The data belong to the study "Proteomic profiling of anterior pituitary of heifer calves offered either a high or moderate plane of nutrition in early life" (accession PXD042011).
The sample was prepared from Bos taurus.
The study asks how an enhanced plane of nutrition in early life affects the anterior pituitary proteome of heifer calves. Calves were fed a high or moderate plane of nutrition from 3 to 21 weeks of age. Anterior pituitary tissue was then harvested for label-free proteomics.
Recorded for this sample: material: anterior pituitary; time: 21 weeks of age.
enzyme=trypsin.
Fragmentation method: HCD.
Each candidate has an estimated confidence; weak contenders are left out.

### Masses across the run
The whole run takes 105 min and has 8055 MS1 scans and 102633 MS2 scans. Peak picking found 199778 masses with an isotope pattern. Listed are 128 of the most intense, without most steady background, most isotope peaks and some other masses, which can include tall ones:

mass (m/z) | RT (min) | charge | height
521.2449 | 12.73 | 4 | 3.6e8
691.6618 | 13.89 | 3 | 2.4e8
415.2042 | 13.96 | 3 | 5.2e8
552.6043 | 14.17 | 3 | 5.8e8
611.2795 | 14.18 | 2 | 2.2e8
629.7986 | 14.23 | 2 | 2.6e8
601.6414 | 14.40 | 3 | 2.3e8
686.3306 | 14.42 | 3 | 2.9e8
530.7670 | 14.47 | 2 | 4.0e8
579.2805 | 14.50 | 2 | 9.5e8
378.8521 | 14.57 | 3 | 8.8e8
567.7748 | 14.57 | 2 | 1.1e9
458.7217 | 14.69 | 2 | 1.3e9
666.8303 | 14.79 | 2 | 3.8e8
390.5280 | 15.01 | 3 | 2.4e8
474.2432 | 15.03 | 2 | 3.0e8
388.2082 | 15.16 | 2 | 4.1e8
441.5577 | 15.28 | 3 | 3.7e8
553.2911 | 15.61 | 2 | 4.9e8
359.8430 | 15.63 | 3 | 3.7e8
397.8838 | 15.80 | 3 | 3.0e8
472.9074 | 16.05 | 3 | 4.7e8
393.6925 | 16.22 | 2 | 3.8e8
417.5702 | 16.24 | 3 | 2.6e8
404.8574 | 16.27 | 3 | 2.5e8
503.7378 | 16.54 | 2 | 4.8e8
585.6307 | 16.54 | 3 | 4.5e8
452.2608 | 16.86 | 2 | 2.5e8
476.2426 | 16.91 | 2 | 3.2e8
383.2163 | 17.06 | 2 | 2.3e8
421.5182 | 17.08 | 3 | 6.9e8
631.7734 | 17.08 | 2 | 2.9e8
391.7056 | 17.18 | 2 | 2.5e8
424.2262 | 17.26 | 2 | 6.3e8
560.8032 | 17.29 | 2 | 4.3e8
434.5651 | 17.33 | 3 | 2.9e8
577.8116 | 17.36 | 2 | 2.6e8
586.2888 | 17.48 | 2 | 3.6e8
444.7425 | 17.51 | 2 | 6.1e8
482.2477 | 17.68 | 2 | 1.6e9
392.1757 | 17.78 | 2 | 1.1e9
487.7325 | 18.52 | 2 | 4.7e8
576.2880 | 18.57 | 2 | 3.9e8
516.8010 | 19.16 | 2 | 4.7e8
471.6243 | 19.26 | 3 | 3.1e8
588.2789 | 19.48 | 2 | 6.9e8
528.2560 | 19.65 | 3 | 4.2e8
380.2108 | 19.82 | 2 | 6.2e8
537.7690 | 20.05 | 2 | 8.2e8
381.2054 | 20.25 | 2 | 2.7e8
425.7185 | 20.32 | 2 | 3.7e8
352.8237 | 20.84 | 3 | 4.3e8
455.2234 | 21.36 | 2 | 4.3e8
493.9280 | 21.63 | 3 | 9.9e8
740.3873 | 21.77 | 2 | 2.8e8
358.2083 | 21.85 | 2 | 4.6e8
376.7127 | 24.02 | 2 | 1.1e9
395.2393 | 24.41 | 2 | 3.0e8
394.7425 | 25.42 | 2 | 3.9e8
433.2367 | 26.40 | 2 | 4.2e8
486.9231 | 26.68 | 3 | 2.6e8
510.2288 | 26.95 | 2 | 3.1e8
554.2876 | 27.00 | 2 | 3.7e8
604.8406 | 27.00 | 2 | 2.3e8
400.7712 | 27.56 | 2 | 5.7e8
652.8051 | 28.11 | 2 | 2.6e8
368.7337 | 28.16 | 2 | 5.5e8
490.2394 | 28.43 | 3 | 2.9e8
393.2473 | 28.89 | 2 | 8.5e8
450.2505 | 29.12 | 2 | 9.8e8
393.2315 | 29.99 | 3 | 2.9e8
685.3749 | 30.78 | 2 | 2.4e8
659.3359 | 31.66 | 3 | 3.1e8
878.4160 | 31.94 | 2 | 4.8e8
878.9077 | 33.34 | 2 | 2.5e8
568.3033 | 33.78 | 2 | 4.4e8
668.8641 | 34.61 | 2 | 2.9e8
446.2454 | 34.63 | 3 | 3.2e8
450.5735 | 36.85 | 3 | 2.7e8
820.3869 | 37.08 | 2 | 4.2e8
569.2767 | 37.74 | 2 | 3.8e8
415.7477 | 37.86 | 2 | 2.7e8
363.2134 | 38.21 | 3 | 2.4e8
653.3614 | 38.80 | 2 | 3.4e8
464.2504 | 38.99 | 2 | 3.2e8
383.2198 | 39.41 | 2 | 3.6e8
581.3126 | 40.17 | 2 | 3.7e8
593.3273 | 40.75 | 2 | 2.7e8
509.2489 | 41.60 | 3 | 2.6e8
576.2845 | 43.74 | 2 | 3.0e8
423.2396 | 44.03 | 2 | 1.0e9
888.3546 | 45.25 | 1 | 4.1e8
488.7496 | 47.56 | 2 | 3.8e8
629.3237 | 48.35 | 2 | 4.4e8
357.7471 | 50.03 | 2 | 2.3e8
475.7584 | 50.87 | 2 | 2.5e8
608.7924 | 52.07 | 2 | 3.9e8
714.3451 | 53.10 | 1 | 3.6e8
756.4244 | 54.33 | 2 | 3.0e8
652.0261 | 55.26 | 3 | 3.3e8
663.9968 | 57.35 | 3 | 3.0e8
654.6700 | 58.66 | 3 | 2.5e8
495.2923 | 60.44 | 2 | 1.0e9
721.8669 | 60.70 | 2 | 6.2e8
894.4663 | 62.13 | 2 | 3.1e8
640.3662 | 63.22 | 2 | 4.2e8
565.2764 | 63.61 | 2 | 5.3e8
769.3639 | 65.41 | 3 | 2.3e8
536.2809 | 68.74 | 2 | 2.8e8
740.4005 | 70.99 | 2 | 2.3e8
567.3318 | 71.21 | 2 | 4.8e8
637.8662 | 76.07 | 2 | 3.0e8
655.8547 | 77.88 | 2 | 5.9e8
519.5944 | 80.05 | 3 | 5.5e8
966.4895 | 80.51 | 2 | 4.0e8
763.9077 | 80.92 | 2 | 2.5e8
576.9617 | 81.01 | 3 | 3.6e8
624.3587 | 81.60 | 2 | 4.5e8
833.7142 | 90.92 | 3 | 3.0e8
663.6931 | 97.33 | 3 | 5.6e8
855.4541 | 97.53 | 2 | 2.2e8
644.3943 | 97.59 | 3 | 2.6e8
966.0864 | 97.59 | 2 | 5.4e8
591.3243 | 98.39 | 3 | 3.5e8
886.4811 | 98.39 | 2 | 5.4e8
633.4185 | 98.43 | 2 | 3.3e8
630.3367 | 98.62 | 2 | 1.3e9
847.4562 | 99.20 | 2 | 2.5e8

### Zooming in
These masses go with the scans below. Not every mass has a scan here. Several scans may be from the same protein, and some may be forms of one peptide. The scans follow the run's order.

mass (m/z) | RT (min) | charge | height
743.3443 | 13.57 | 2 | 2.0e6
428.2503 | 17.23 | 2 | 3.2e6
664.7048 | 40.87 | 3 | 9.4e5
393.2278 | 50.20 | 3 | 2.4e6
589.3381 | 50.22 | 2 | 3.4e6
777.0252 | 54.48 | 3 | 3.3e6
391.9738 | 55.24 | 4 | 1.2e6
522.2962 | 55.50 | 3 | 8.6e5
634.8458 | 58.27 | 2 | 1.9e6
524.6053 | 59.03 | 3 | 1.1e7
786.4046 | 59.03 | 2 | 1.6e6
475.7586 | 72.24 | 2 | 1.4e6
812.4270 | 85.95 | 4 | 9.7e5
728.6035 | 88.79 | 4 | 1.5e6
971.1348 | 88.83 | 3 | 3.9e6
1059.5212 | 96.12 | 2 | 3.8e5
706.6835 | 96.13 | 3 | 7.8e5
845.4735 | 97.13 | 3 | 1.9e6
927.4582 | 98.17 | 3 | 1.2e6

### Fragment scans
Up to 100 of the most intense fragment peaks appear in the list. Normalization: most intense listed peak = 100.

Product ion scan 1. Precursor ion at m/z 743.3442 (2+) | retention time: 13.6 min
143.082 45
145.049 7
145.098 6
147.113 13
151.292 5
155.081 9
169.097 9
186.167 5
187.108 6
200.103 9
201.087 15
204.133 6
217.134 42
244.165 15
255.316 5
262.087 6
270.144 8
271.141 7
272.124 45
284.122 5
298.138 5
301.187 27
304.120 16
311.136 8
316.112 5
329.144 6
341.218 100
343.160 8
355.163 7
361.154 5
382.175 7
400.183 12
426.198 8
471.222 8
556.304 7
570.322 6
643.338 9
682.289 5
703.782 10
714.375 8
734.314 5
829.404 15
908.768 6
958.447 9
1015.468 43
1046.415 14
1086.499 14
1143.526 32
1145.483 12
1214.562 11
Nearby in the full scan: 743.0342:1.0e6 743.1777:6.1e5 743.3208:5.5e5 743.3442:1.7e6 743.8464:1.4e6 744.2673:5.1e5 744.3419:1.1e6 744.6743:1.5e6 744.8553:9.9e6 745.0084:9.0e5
Interpreted peaks: 143.082 = b2 | 147.113 = y1 | 200.103 = internal AGA | 201.087 = internal AE | 244.165 = y2 | 272.124 = b3 | 316.112 = internal EDA | 329.144 = internal AEAG | 341.218 = y3 | 343.160 = b4 | 382.175 = b5-H2O | 400.183 = b5 | 471.222 = b6 | 556.304 = y5 | 643.338 = y6 | 714.375 = y7 | 829.404 = y8 | 958.447 = y9 | 1015.468 = y10 | 1086.499 = y11 | 1143.526 = y12 | 1214.562 = y13
First choice: AAEAGAGEDASSQPPK 0.99

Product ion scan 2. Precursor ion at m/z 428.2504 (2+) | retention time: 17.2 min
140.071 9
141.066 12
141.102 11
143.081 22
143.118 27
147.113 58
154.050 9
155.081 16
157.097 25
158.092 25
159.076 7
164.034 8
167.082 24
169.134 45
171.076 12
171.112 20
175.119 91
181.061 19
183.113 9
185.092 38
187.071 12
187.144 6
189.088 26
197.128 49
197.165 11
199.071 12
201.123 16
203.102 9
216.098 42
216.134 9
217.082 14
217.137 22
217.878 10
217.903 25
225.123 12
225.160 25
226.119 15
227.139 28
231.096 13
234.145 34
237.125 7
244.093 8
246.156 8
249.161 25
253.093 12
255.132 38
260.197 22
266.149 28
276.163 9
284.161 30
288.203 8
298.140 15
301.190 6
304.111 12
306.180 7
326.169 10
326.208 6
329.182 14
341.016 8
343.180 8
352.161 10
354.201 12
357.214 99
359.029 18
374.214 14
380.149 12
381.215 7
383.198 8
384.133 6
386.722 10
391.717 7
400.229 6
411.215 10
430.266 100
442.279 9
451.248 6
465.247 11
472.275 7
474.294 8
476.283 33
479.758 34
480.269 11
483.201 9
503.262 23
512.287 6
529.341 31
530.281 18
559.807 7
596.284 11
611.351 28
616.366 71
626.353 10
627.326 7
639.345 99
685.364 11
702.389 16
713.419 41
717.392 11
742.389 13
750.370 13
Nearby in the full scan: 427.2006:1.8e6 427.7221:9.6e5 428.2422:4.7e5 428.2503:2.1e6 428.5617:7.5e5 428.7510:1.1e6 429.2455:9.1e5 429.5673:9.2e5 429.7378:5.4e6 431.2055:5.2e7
Interpreted peaks: 143.081 = b2 | 147.113 = y1 | 216.134 = y2-H2O | 234.145 = y2 | 266.149 = internal PSV-H2O | 284.161 = internal PSV | 357.214 = y7(2+) | 381.215 = internal PSVP | 430.266 = y4 | 616.366 = y6 | 713.419 = y7
First choice: AAPSVPVSK 0.99

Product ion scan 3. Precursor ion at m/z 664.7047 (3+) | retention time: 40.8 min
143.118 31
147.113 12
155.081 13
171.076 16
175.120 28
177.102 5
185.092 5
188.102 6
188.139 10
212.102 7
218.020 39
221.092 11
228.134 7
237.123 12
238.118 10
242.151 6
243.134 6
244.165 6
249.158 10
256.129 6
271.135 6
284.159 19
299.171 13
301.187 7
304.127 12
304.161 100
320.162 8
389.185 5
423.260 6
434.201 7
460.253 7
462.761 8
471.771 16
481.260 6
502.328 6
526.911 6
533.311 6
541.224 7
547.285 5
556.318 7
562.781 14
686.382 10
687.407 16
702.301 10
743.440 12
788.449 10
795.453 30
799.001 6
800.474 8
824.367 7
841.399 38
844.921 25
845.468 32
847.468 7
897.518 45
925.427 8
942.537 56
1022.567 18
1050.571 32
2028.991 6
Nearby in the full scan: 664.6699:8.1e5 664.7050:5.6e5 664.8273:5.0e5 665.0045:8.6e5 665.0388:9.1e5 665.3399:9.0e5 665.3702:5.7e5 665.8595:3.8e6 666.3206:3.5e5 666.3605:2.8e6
Interpreted peaks: 143.118 = a1 | 175.120 = y1 | 238.118 = internal APS-H2O | 256.129 = internal APS | 299.171 = b2 | 462.761 = y9-H2O(2+) | 471.771 = y9(2+) | 481.260 = b9-H2O(2+) | 502.328 = y4 | 556.318 = b4 | 687.407 = y6 | 788.449 = y7 | 795.453 = b7 | 845.468 = y8 | 847.468 = y17(2+) | 942.537 = y9 | 1022.567 = a10 | 1050.571 = b10
First choice: [+57.0215]-LQTRPAAPSAPGTGQLTLR 0.65

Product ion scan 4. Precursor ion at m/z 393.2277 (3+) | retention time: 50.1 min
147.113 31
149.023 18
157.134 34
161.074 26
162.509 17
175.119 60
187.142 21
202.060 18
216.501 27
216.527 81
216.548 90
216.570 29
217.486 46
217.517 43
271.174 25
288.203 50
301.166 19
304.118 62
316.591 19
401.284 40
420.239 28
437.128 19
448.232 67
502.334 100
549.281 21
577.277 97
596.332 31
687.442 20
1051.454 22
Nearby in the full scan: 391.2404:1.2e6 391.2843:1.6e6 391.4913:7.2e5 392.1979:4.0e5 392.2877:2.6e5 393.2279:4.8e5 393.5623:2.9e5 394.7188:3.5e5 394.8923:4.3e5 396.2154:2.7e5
Interpreted peaks: 175.119 = y1 | 271.174 = y2-NH3 | 288.203 = y2 | 301.166 = b3 | 401.284 = y3 | 420.239 = a4 | 448.232 = b4 | 502.334 = y4 | 549.281 = a5 | 577.277 = b5
First choice: RGSFEVTLLR 0.99

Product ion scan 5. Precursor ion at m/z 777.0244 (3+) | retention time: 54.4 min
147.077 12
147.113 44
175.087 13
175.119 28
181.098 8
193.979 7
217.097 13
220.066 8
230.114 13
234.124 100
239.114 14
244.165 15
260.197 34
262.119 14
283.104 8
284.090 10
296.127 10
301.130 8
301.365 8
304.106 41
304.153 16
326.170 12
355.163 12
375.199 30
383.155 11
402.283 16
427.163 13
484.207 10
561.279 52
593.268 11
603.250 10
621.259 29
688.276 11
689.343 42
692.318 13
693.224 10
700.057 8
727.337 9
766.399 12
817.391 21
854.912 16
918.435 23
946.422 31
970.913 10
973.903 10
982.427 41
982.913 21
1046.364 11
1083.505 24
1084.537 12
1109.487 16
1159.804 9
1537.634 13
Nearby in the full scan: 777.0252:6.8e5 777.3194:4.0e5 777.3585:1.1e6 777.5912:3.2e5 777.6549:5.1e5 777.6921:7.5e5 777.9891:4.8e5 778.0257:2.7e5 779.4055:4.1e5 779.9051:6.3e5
Interpreted peaks: 147.113 = y1 | 260.197 = y2 | 284.090 = b3 | 326.170 = internal PID | 355.163 = a4 | 383.155 = b4 | 484.207 = b5 | 593.268 = a6 | 603.250 = b6-H2O | 621.259 = b6 | 692.318 = y11(2+) | 727.337 = internal PIDYHT | 766.399 = y6 | 854.912 = y14(2+) | 918.435 = a9 | 946.422 = b9 | 970.913 = b17(2+) | 1083.505 = y9 | 1109.487 = b10
First choice: EN[-17.0265]GVTHPIDYHTTDYVDEIK 0.65

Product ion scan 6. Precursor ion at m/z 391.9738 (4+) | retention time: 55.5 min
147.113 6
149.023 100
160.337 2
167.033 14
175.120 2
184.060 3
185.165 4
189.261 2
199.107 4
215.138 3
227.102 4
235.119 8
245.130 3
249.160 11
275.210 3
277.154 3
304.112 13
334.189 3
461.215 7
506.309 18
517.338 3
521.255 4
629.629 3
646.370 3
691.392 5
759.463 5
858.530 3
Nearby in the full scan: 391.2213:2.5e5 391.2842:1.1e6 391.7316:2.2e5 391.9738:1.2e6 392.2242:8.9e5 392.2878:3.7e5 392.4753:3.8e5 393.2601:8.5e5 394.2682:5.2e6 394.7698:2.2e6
Interpreted peaks: 147.113 = y1 | 245.130 = b2 | 275.210 = y2 | 517.338 = y4 | 646.370 = y5 | 759.463 = y6 | 858.530 = y7
First choice: FPEPHVVLEELKK 0.90

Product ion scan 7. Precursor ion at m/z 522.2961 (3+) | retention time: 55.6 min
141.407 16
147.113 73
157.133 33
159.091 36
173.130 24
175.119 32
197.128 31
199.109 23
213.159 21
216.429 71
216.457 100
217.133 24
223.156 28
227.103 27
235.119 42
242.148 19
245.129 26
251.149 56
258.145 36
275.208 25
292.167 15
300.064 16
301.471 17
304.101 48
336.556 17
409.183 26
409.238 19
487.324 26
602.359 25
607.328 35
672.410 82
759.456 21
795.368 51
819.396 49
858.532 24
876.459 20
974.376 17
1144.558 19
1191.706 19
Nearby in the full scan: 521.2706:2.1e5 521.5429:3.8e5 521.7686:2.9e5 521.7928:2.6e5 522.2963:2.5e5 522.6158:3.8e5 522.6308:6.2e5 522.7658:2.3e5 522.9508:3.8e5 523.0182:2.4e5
Same neutral mass as scan 6, at another charge and at about the same time. The peaks in common include that scan's b2, y1, y2, y6 and y7.
Interpreted peaks: 147.113 = y1 | 217.133 = a2 | 245.129 = b2 | 275.208 = y2 | 759.456 = y6 | 858.532 = y7 | 1191.706 = y10
First choice: FPEPHVVLEELKK 0.99

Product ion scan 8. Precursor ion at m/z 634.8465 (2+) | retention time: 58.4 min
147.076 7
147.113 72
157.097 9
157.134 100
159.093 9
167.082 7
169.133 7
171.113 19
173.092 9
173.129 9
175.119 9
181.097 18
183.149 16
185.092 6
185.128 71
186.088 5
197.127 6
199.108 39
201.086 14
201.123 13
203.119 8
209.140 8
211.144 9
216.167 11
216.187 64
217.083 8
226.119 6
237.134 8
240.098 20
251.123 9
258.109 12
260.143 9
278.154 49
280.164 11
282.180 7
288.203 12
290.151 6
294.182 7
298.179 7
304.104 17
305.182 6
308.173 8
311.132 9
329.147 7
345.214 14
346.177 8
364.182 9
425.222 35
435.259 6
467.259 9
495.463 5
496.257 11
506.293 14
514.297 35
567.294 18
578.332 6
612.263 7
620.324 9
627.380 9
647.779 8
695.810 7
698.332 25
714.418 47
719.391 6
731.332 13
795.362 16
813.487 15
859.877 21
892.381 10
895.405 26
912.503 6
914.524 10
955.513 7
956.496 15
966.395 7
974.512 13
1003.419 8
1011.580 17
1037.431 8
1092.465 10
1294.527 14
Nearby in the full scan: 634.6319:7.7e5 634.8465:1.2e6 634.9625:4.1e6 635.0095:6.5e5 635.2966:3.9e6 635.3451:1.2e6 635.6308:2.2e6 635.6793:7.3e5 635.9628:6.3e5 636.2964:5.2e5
Interpreted peaks: 175.119 = y1 | 240.098 = b3-H2O | 258.109 = b3 | 288.203 = y2 | 506.293 = y9(2+) | 514.297 = y4 | 627.380 = y5 | 714.418 = y6 | 813.487 = y7 | 914.524 = y8 | 1011.580 = y9
First choice: AGEPTVSLPELR 0.99

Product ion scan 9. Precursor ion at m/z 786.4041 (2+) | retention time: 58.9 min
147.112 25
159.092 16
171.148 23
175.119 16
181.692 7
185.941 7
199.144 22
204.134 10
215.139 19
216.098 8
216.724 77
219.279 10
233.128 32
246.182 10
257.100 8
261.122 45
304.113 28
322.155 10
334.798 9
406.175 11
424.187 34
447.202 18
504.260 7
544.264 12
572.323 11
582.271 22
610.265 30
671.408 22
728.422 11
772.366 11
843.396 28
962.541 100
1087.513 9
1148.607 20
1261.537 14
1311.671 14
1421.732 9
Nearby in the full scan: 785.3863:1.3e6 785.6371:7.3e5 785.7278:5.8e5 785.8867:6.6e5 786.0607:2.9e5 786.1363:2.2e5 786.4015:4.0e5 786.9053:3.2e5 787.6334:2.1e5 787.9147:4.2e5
Interpreted peaks: 159.092 = immonium W | 215.139 = y2-H2O | 233.128 = a2 | 261.122 = b2 | 406.175 = b3-H2O | 424.187 = b3 | 447.202 = internal PYW | 572.323 = y5 | 582.271 = a4 | 610.265 = b4 | 728.422 = y6 | 962.541 = y8 | 1148.607 = y9 | 1311.671 = y10
First choice: YPYWPHRPIETL 0.90

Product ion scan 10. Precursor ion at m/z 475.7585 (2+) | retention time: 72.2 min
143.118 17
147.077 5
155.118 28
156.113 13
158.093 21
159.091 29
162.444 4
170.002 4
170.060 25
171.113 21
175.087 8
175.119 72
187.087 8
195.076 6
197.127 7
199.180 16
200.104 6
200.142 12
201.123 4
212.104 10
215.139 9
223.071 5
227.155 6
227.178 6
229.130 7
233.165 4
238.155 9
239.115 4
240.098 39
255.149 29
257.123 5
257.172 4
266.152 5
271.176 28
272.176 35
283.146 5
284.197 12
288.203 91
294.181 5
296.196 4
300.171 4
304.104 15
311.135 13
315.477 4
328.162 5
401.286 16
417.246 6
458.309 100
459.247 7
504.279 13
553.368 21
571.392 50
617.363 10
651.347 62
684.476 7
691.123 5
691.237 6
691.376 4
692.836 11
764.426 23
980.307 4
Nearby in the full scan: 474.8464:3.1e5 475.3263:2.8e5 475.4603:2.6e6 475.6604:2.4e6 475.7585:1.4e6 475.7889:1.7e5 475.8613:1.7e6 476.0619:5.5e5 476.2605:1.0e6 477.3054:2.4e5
Interpreted peaks: 158.093 = y1-NH3 | 159.091 = immonium W | 175.119 = y1 | 271.176 = y2-NH3 | 272.176 = a2 | 288.203 = y2 | 300.171 = b2 | 417.246 = y3 | 504.279 = y4 | 651.347 = y5 | 764.426 = y6
First choice: WLFSEIR 0.99

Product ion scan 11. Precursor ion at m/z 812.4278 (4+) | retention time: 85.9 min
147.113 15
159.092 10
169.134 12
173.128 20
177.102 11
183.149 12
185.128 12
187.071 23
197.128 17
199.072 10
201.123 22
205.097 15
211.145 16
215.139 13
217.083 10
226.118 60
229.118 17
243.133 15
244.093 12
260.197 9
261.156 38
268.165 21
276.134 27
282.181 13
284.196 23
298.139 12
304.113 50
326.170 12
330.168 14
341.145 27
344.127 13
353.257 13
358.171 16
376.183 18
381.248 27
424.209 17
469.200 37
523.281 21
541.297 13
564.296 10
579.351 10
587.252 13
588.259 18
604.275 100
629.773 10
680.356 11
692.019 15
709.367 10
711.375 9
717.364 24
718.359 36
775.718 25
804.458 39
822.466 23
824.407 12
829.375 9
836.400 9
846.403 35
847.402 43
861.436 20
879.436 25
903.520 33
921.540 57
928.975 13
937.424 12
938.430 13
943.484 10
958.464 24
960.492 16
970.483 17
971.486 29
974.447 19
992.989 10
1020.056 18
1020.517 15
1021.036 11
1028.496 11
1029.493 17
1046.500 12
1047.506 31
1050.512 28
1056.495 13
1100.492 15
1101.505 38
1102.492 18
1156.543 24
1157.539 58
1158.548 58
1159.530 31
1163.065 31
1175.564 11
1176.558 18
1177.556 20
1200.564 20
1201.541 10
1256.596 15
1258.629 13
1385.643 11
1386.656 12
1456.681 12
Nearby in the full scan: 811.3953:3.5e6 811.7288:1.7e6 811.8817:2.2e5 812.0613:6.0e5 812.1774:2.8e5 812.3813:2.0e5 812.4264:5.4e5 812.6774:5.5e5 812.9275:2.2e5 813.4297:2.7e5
Interpreted peaks: 147.113 = y1 | 183.149 = a2 | 211.145 = b2 | 282.181 = b3 | 381.248 = b4 | 579.351 = b6 | 775.718 = y20(3+) | 804.458 = b9-H2O | 822.466 = b9 | 879.436 = y15(2+) | 903.520 = b10-H2O | 921.540 = b10 | 928.975 = y16(2+) | 1050.512 = y18(2+) | 1163.065 = y20(2+)
First choice: LPAVPTVGSVPQDQVSNMSITERLEHALEK at M+1 0.90

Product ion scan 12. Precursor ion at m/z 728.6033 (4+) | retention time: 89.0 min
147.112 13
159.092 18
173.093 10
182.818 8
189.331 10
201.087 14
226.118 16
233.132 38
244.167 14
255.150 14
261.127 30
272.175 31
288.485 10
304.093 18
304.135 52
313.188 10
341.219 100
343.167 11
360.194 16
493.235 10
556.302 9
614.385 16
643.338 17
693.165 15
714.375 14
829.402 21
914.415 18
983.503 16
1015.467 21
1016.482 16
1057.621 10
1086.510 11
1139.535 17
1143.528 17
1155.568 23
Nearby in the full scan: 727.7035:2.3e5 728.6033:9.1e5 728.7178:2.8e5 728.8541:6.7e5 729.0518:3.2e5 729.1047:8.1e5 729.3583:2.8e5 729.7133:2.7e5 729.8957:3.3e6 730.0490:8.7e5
Relative to scan 1, this peptide measures about 1425.71 Da heavier. Shared peaks include scan 1's y3, y5, y6, y7, y8, y10, y11 and y12.
Interpreted peaks: 147.112 = y1 | 173.093 = a2 | 201.087 = b2 | 226.118 = internal QP | 244.167 = y2 | 313.188 = internal VAAA | 341.219 = y3 | 493.235 = b9(2+) | 556.302 = y5 | 643.338 = y6 | 714.375 = y7 | 829.402 = y8 | 914.415 = b8 | 1015.467 = y10 | 1086.510 = y11 | 1139.535 = b11-H2O | 1143.528 = y12
First choice: [+42.0106]-SAEREVAEAATVVAAAEAGAGEDASSQPPK 0.90

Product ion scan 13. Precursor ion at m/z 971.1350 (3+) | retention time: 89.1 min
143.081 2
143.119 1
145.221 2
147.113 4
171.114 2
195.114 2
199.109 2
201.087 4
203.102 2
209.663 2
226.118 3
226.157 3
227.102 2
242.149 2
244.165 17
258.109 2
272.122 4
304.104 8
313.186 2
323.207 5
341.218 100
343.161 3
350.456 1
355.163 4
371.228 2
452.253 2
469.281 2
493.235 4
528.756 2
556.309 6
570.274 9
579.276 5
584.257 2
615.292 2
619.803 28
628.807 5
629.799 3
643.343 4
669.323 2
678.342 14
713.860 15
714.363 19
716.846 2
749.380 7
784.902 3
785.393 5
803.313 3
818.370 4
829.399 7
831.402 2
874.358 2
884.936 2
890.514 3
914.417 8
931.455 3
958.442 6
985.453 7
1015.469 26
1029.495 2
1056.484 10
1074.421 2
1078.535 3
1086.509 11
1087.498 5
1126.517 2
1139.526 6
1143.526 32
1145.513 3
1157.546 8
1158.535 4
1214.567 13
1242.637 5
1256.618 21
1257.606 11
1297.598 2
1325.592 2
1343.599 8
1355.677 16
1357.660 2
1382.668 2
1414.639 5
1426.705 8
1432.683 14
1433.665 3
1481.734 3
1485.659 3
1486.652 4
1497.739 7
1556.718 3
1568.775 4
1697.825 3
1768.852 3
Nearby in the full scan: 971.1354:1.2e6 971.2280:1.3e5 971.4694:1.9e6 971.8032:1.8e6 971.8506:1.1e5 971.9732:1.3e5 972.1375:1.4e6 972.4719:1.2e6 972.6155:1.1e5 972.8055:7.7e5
The same neutral mass as scan 12, at another charge and at about the same time. Shared peaks include scan 12's y2, y3, y5, y6, y8, y10, y11 and y12.
Interpreted peaks: 143.081 = internal AA | 147.113 = y1 | 171.114 = y3(2+) | 195.114 = internal PP | 201.087 = b2 | 226.118 = internal QP | 226.157 = y2-H2O | 242.149 = internal VAA | 244.165 = y2 | 258.109 = internal EAG | 272.122 = internal AEA | 313.186 = internal VAAA | 323.207 = y3-H2O | 341.218 = y3 | 343.161 = internal AEAA | 371.228 = internal ATVV | 452.253 = y4-NH3 | 469.281 = y4 | 493.235 = b9(2+) | 528.756 = b10(2+) | 556.309 = y5 | 570.274 = b11-H2O(2+) | 579.276 = b11(2+) | 619.803 = b12-H2O(2+) | 628.807 = b12(2+) | 643.343 = y6 | 678.342 = b13(2+) | 713.860 = b14(2+) | 714.363 = b14(2+) isotope | 749.380 = b15(2+) | 784.902 = b16(2+) | 785.393 = b7 | 829.399 = y8 | 884.936 = b18(2+) | 914.417 = b8 | 958.442 = y9 | 985.453 = b9 | 1015.469 = y10 | 1056.484 = b10 | 1086.509 = y11 | 1126.517 = y12-NH3 | 1139.526 = b11-H2O | 1143.526 = y12 | 1157.546 = b11 | 1214.567 = y13 | 1256.618 = b12 | 1325.592 = y14-H2O | 1343.599 = y14 | 1355.677 = b13 | 1382.668 = y29-H2O(2+) | 1414.639 = y15 | 1426.705 = b14 | 1485.659 = y16 | 1486.652 = y16 isotope | 1497.739 = b15 | 1556.718 = y17 | 1568.775 = b16 | 1697.825 = b17 | 1768.852 = b18
First choice: [+42.0106]-SAEREVAEAATVVAAAEAGAGEDASSQPPK 0.99

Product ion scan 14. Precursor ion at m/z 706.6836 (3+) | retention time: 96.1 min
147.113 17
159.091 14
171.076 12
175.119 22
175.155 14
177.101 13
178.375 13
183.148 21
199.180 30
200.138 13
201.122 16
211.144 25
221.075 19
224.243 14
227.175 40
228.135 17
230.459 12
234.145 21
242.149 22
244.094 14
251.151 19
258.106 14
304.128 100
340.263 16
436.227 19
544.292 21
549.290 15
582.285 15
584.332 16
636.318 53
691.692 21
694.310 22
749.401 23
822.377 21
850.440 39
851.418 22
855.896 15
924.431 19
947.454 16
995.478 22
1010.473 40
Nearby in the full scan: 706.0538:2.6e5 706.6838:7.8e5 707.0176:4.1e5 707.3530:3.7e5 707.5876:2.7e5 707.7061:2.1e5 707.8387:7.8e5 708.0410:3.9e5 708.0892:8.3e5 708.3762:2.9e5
Interpreted peaks: 147.113 = y1 | 200.138 = a3 | 228.135 = b3 | 234.145 = y2 | 549.290 = y5 | 636.318 = y6 | 749.401 = y7 | 850.440 = y8 | 924.431 = b10 | 995.478 = b11 | 1010.473 = y9
First choice: VGAGPDAINEALC[+57.0215]TLSSEVSK 0.99

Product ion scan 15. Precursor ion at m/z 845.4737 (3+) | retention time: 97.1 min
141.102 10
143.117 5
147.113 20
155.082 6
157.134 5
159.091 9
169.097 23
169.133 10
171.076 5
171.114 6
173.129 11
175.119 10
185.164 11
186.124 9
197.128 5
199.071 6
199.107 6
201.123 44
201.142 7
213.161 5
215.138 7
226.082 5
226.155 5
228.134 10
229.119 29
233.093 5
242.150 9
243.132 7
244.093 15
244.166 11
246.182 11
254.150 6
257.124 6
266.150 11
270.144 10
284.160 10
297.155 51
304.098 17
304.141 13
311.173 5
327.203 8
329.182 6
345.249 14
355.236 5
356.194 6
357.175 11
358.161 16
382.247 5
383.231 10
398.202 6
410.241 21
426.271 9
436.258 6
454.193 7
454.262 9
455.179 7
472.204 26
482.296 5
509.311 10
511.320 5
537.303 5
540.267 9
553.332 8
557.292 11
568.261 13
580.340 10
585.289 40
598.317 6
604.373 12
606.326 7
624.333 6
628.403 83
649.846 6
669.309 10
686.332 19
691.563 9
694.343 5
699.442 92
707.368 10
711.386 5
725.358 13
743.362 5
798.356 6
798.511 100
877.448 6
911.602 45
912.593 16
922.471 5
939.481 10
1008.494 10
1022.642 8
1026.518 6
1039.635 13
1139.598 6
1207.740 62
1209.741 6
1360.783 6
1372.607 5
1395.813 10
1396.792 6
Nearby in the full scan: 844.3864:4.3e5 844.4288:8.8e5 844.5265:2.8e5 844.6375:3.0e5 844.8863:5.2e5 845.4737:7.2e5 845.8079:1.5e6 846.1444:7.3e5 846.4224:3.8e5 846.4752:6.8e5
Interpreted peaks: 141.102 = internal PA-CO | 143.117 = internal VA-CO | 147.113 = y1 | 155.082 = internal GP | 169.097 = internal PA | 169.133 = internal PV-CO | 171.114 = internal VA | 173.129 = y3(2+) | 185.164 = internal LV-CO | 197.128 = internal PV | 199.107 = internal TP | 201.123 = a2 | 213.161 = internal LV | 215.138 = internal LT | 226.082 = internal EN-H2O | 228.134 = internal NL | 229.119 = b2 | 242.150 = internal QL | 243.132 = internal LE | 244.093 = internal EN | 246.182 = y2 | 254.150 = internal GPV | 266.150 = internal PVS-H2O | 270.144 = internal TPA | 284.160 = internal PVS | 297.155 = internal PAQ | 311.173 = internal NLT-H2O | 329.182 = internal NLT | 345.249 = y3 | 357.175 = internal LEN | 358.161 = b3 | 383.231 = internal PSVV | 398.202 = internal TPAQ | 410.241 = internal PAQL | 454.193 = b4-H2O | 455.179 = b4-NH3 | 472.204 = b4 | 482.296 = internal PSVVV | 509.311 = internal PAQLV | 511.320 = y10-H2O(2+) | 557.292 = a5 | 568.261 = b5-NH3 | 585.289 = b5 | 604.373 = y12(2+) | 628.403 = y6 | 669.309 = b6-NH3 | 686.332 = b6 | 699.442 = y7 | 743.362 = b7 | 798.511 = y8 | 911.602 = y9 | 939.481 = b9 | 1008.494 = b10-H2O | 1026.518 = b10 | 1139.598 = b11 | 1207.740 = y12 | 1395.813 = y14
First choice: DLENLTGPVSLSTPAQLVAPSVVVK 0.99

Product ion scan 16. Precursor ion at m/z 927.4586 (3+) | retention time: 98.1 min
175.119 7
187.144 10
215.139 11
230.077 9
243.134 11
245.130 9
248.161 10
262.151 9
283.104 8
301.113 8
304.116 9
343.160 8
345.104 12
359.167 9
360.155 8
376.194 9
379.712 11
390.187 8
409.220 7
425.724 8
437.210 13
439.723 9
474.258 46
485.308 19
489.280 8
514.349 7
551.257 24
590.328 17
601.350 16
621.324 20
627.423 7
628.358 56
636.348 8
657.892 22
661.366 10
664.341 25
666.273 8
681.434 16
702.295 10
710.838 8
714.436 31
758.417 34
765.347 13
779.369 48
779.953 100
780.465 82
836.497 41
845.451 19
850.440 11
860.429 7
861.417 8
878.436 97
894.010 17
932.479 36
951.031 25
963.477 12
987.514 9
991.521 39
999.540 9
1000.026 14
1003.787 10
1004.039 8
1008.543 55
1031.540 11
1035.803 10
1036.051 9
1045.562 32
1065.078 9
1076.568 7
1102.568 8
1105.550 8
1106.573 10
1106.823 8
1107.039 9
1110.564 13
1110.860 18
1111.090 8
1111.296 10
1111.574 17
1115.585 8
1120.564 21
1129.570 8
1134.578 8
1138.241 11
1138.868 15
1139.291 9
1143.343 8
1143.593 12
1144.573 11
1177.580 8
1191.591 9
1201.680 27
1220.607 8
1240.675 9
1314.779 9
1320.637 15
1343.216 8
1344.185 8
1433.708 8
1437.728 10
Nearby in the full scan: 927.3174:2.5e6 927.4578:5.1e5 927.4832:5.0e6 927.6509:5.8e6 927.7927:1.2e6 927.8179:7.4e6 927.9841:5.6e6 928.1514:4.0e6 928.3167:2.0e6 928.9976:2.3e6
Interpreted peaks: 248.161 = y2 | 474.258 = y4 | 621.324 = y5 | 628.358 = b5 | 963.477 = y8 | 987.514 = b8 | 1076.568 = y9 | 1115.585 = b9 | 1191.591 = y10 | 1320.637 = y11 | 1433.708 = y12
First choice: MRNIIPFDQMTIEDLNEVFPETK 0.90

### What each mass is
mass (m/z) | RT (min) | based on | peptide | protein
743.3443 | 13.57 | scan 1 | AAEAGAGEDASSQPPK | VAT1
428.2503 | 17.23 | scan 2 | AAPSVPVSK | LRBA
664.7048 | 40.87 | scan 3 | [+57.0215]-LQTRPAAPSAPGTGQLTLR (uncertain) | VAT1, if the peptide is right
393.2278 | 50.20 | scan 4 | RGSFEVTLLR | SELENOH
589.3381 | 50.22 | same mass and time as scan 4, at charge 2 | RGSFEVTLLR | SELENOH
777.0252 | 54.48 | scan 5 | EN[-17.0265]GVTHPIDYHTTDYVDEIK (uncertain) | VAT1, if the peptide is right
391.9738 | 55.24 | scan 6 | FPEPHVVLEELKK | SELENOH
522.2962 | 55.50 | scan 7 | FPEPHVVLEELKK | SELENOH
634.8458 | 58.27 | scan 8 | AGEPTVSLPELR | TSTD1
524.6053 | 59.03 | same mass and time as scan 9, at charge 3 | YPYWPHRPIETL | ATP5PD
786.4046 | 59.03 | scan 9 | YPYWPHRPIETL | ATP5PD
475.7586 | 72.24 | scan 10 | WLFSEIR | LRBA
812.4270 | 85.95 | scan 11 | LPAVPTVGSVPQDQVSNMSITERLEHALEK at M+1 | LRBA
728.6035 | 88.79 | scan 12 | [+42.0106]-SAEREVAEAATVVAAAEAGAGEDASSQPPK | VAT1
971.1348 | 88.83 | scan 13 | [+42.0106]-SAEREVAEAATVVAAAEAGAGEDASSQPPK | VAT1
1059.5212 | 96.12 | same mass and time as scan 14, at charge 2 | VGAGPDAINEALC[+57.0215]TLSSEVSK | LRBA
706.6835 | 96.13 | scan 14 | VGAGPDAINEALC[+57.0215]TLSSEVSK | LRBA
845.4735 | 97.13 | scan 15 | DLENLTGPVSLSTPAQLVAPSVVVK | LRBA
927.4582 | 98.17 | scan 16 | MRNIIPFDQMTIEDLNEVFPETK | ATP5PD

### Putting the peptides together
- Scans 1, 12 and 13: 2 peptides of Synaptic vesicle membrane protein VAT-1 homolog (VAT1, F1MUP9). These scans cover residues 2-31 of its 402 residues. Scans 3 and 5 may belong here too.
- Scans 2, 10, 11, 14 and 15: 5 peptides of Lipopolysaccharide-responsive and beige-like anchor protein (LRBA, A0A3Q1MGD3). These scans cover residues 1631-1651, 1667-1675, 1777-1806, 2059-2083 and 2122-2128 of its 2857 residues.
- Scans 4, 6 and 7: 2 peptides of Selenoprotein H (SELENOH, A0AAA9TXF1). These scans cover residues 76-85 and 107-119 of its 122 residues.
- Scans 9 and 16: 2 peptides of ATP synthase peripheral stalk subunit d, mitochondrial (ATP5PD, P13620). These scans cover residues 122-144 and 150-161 of its 161 residues.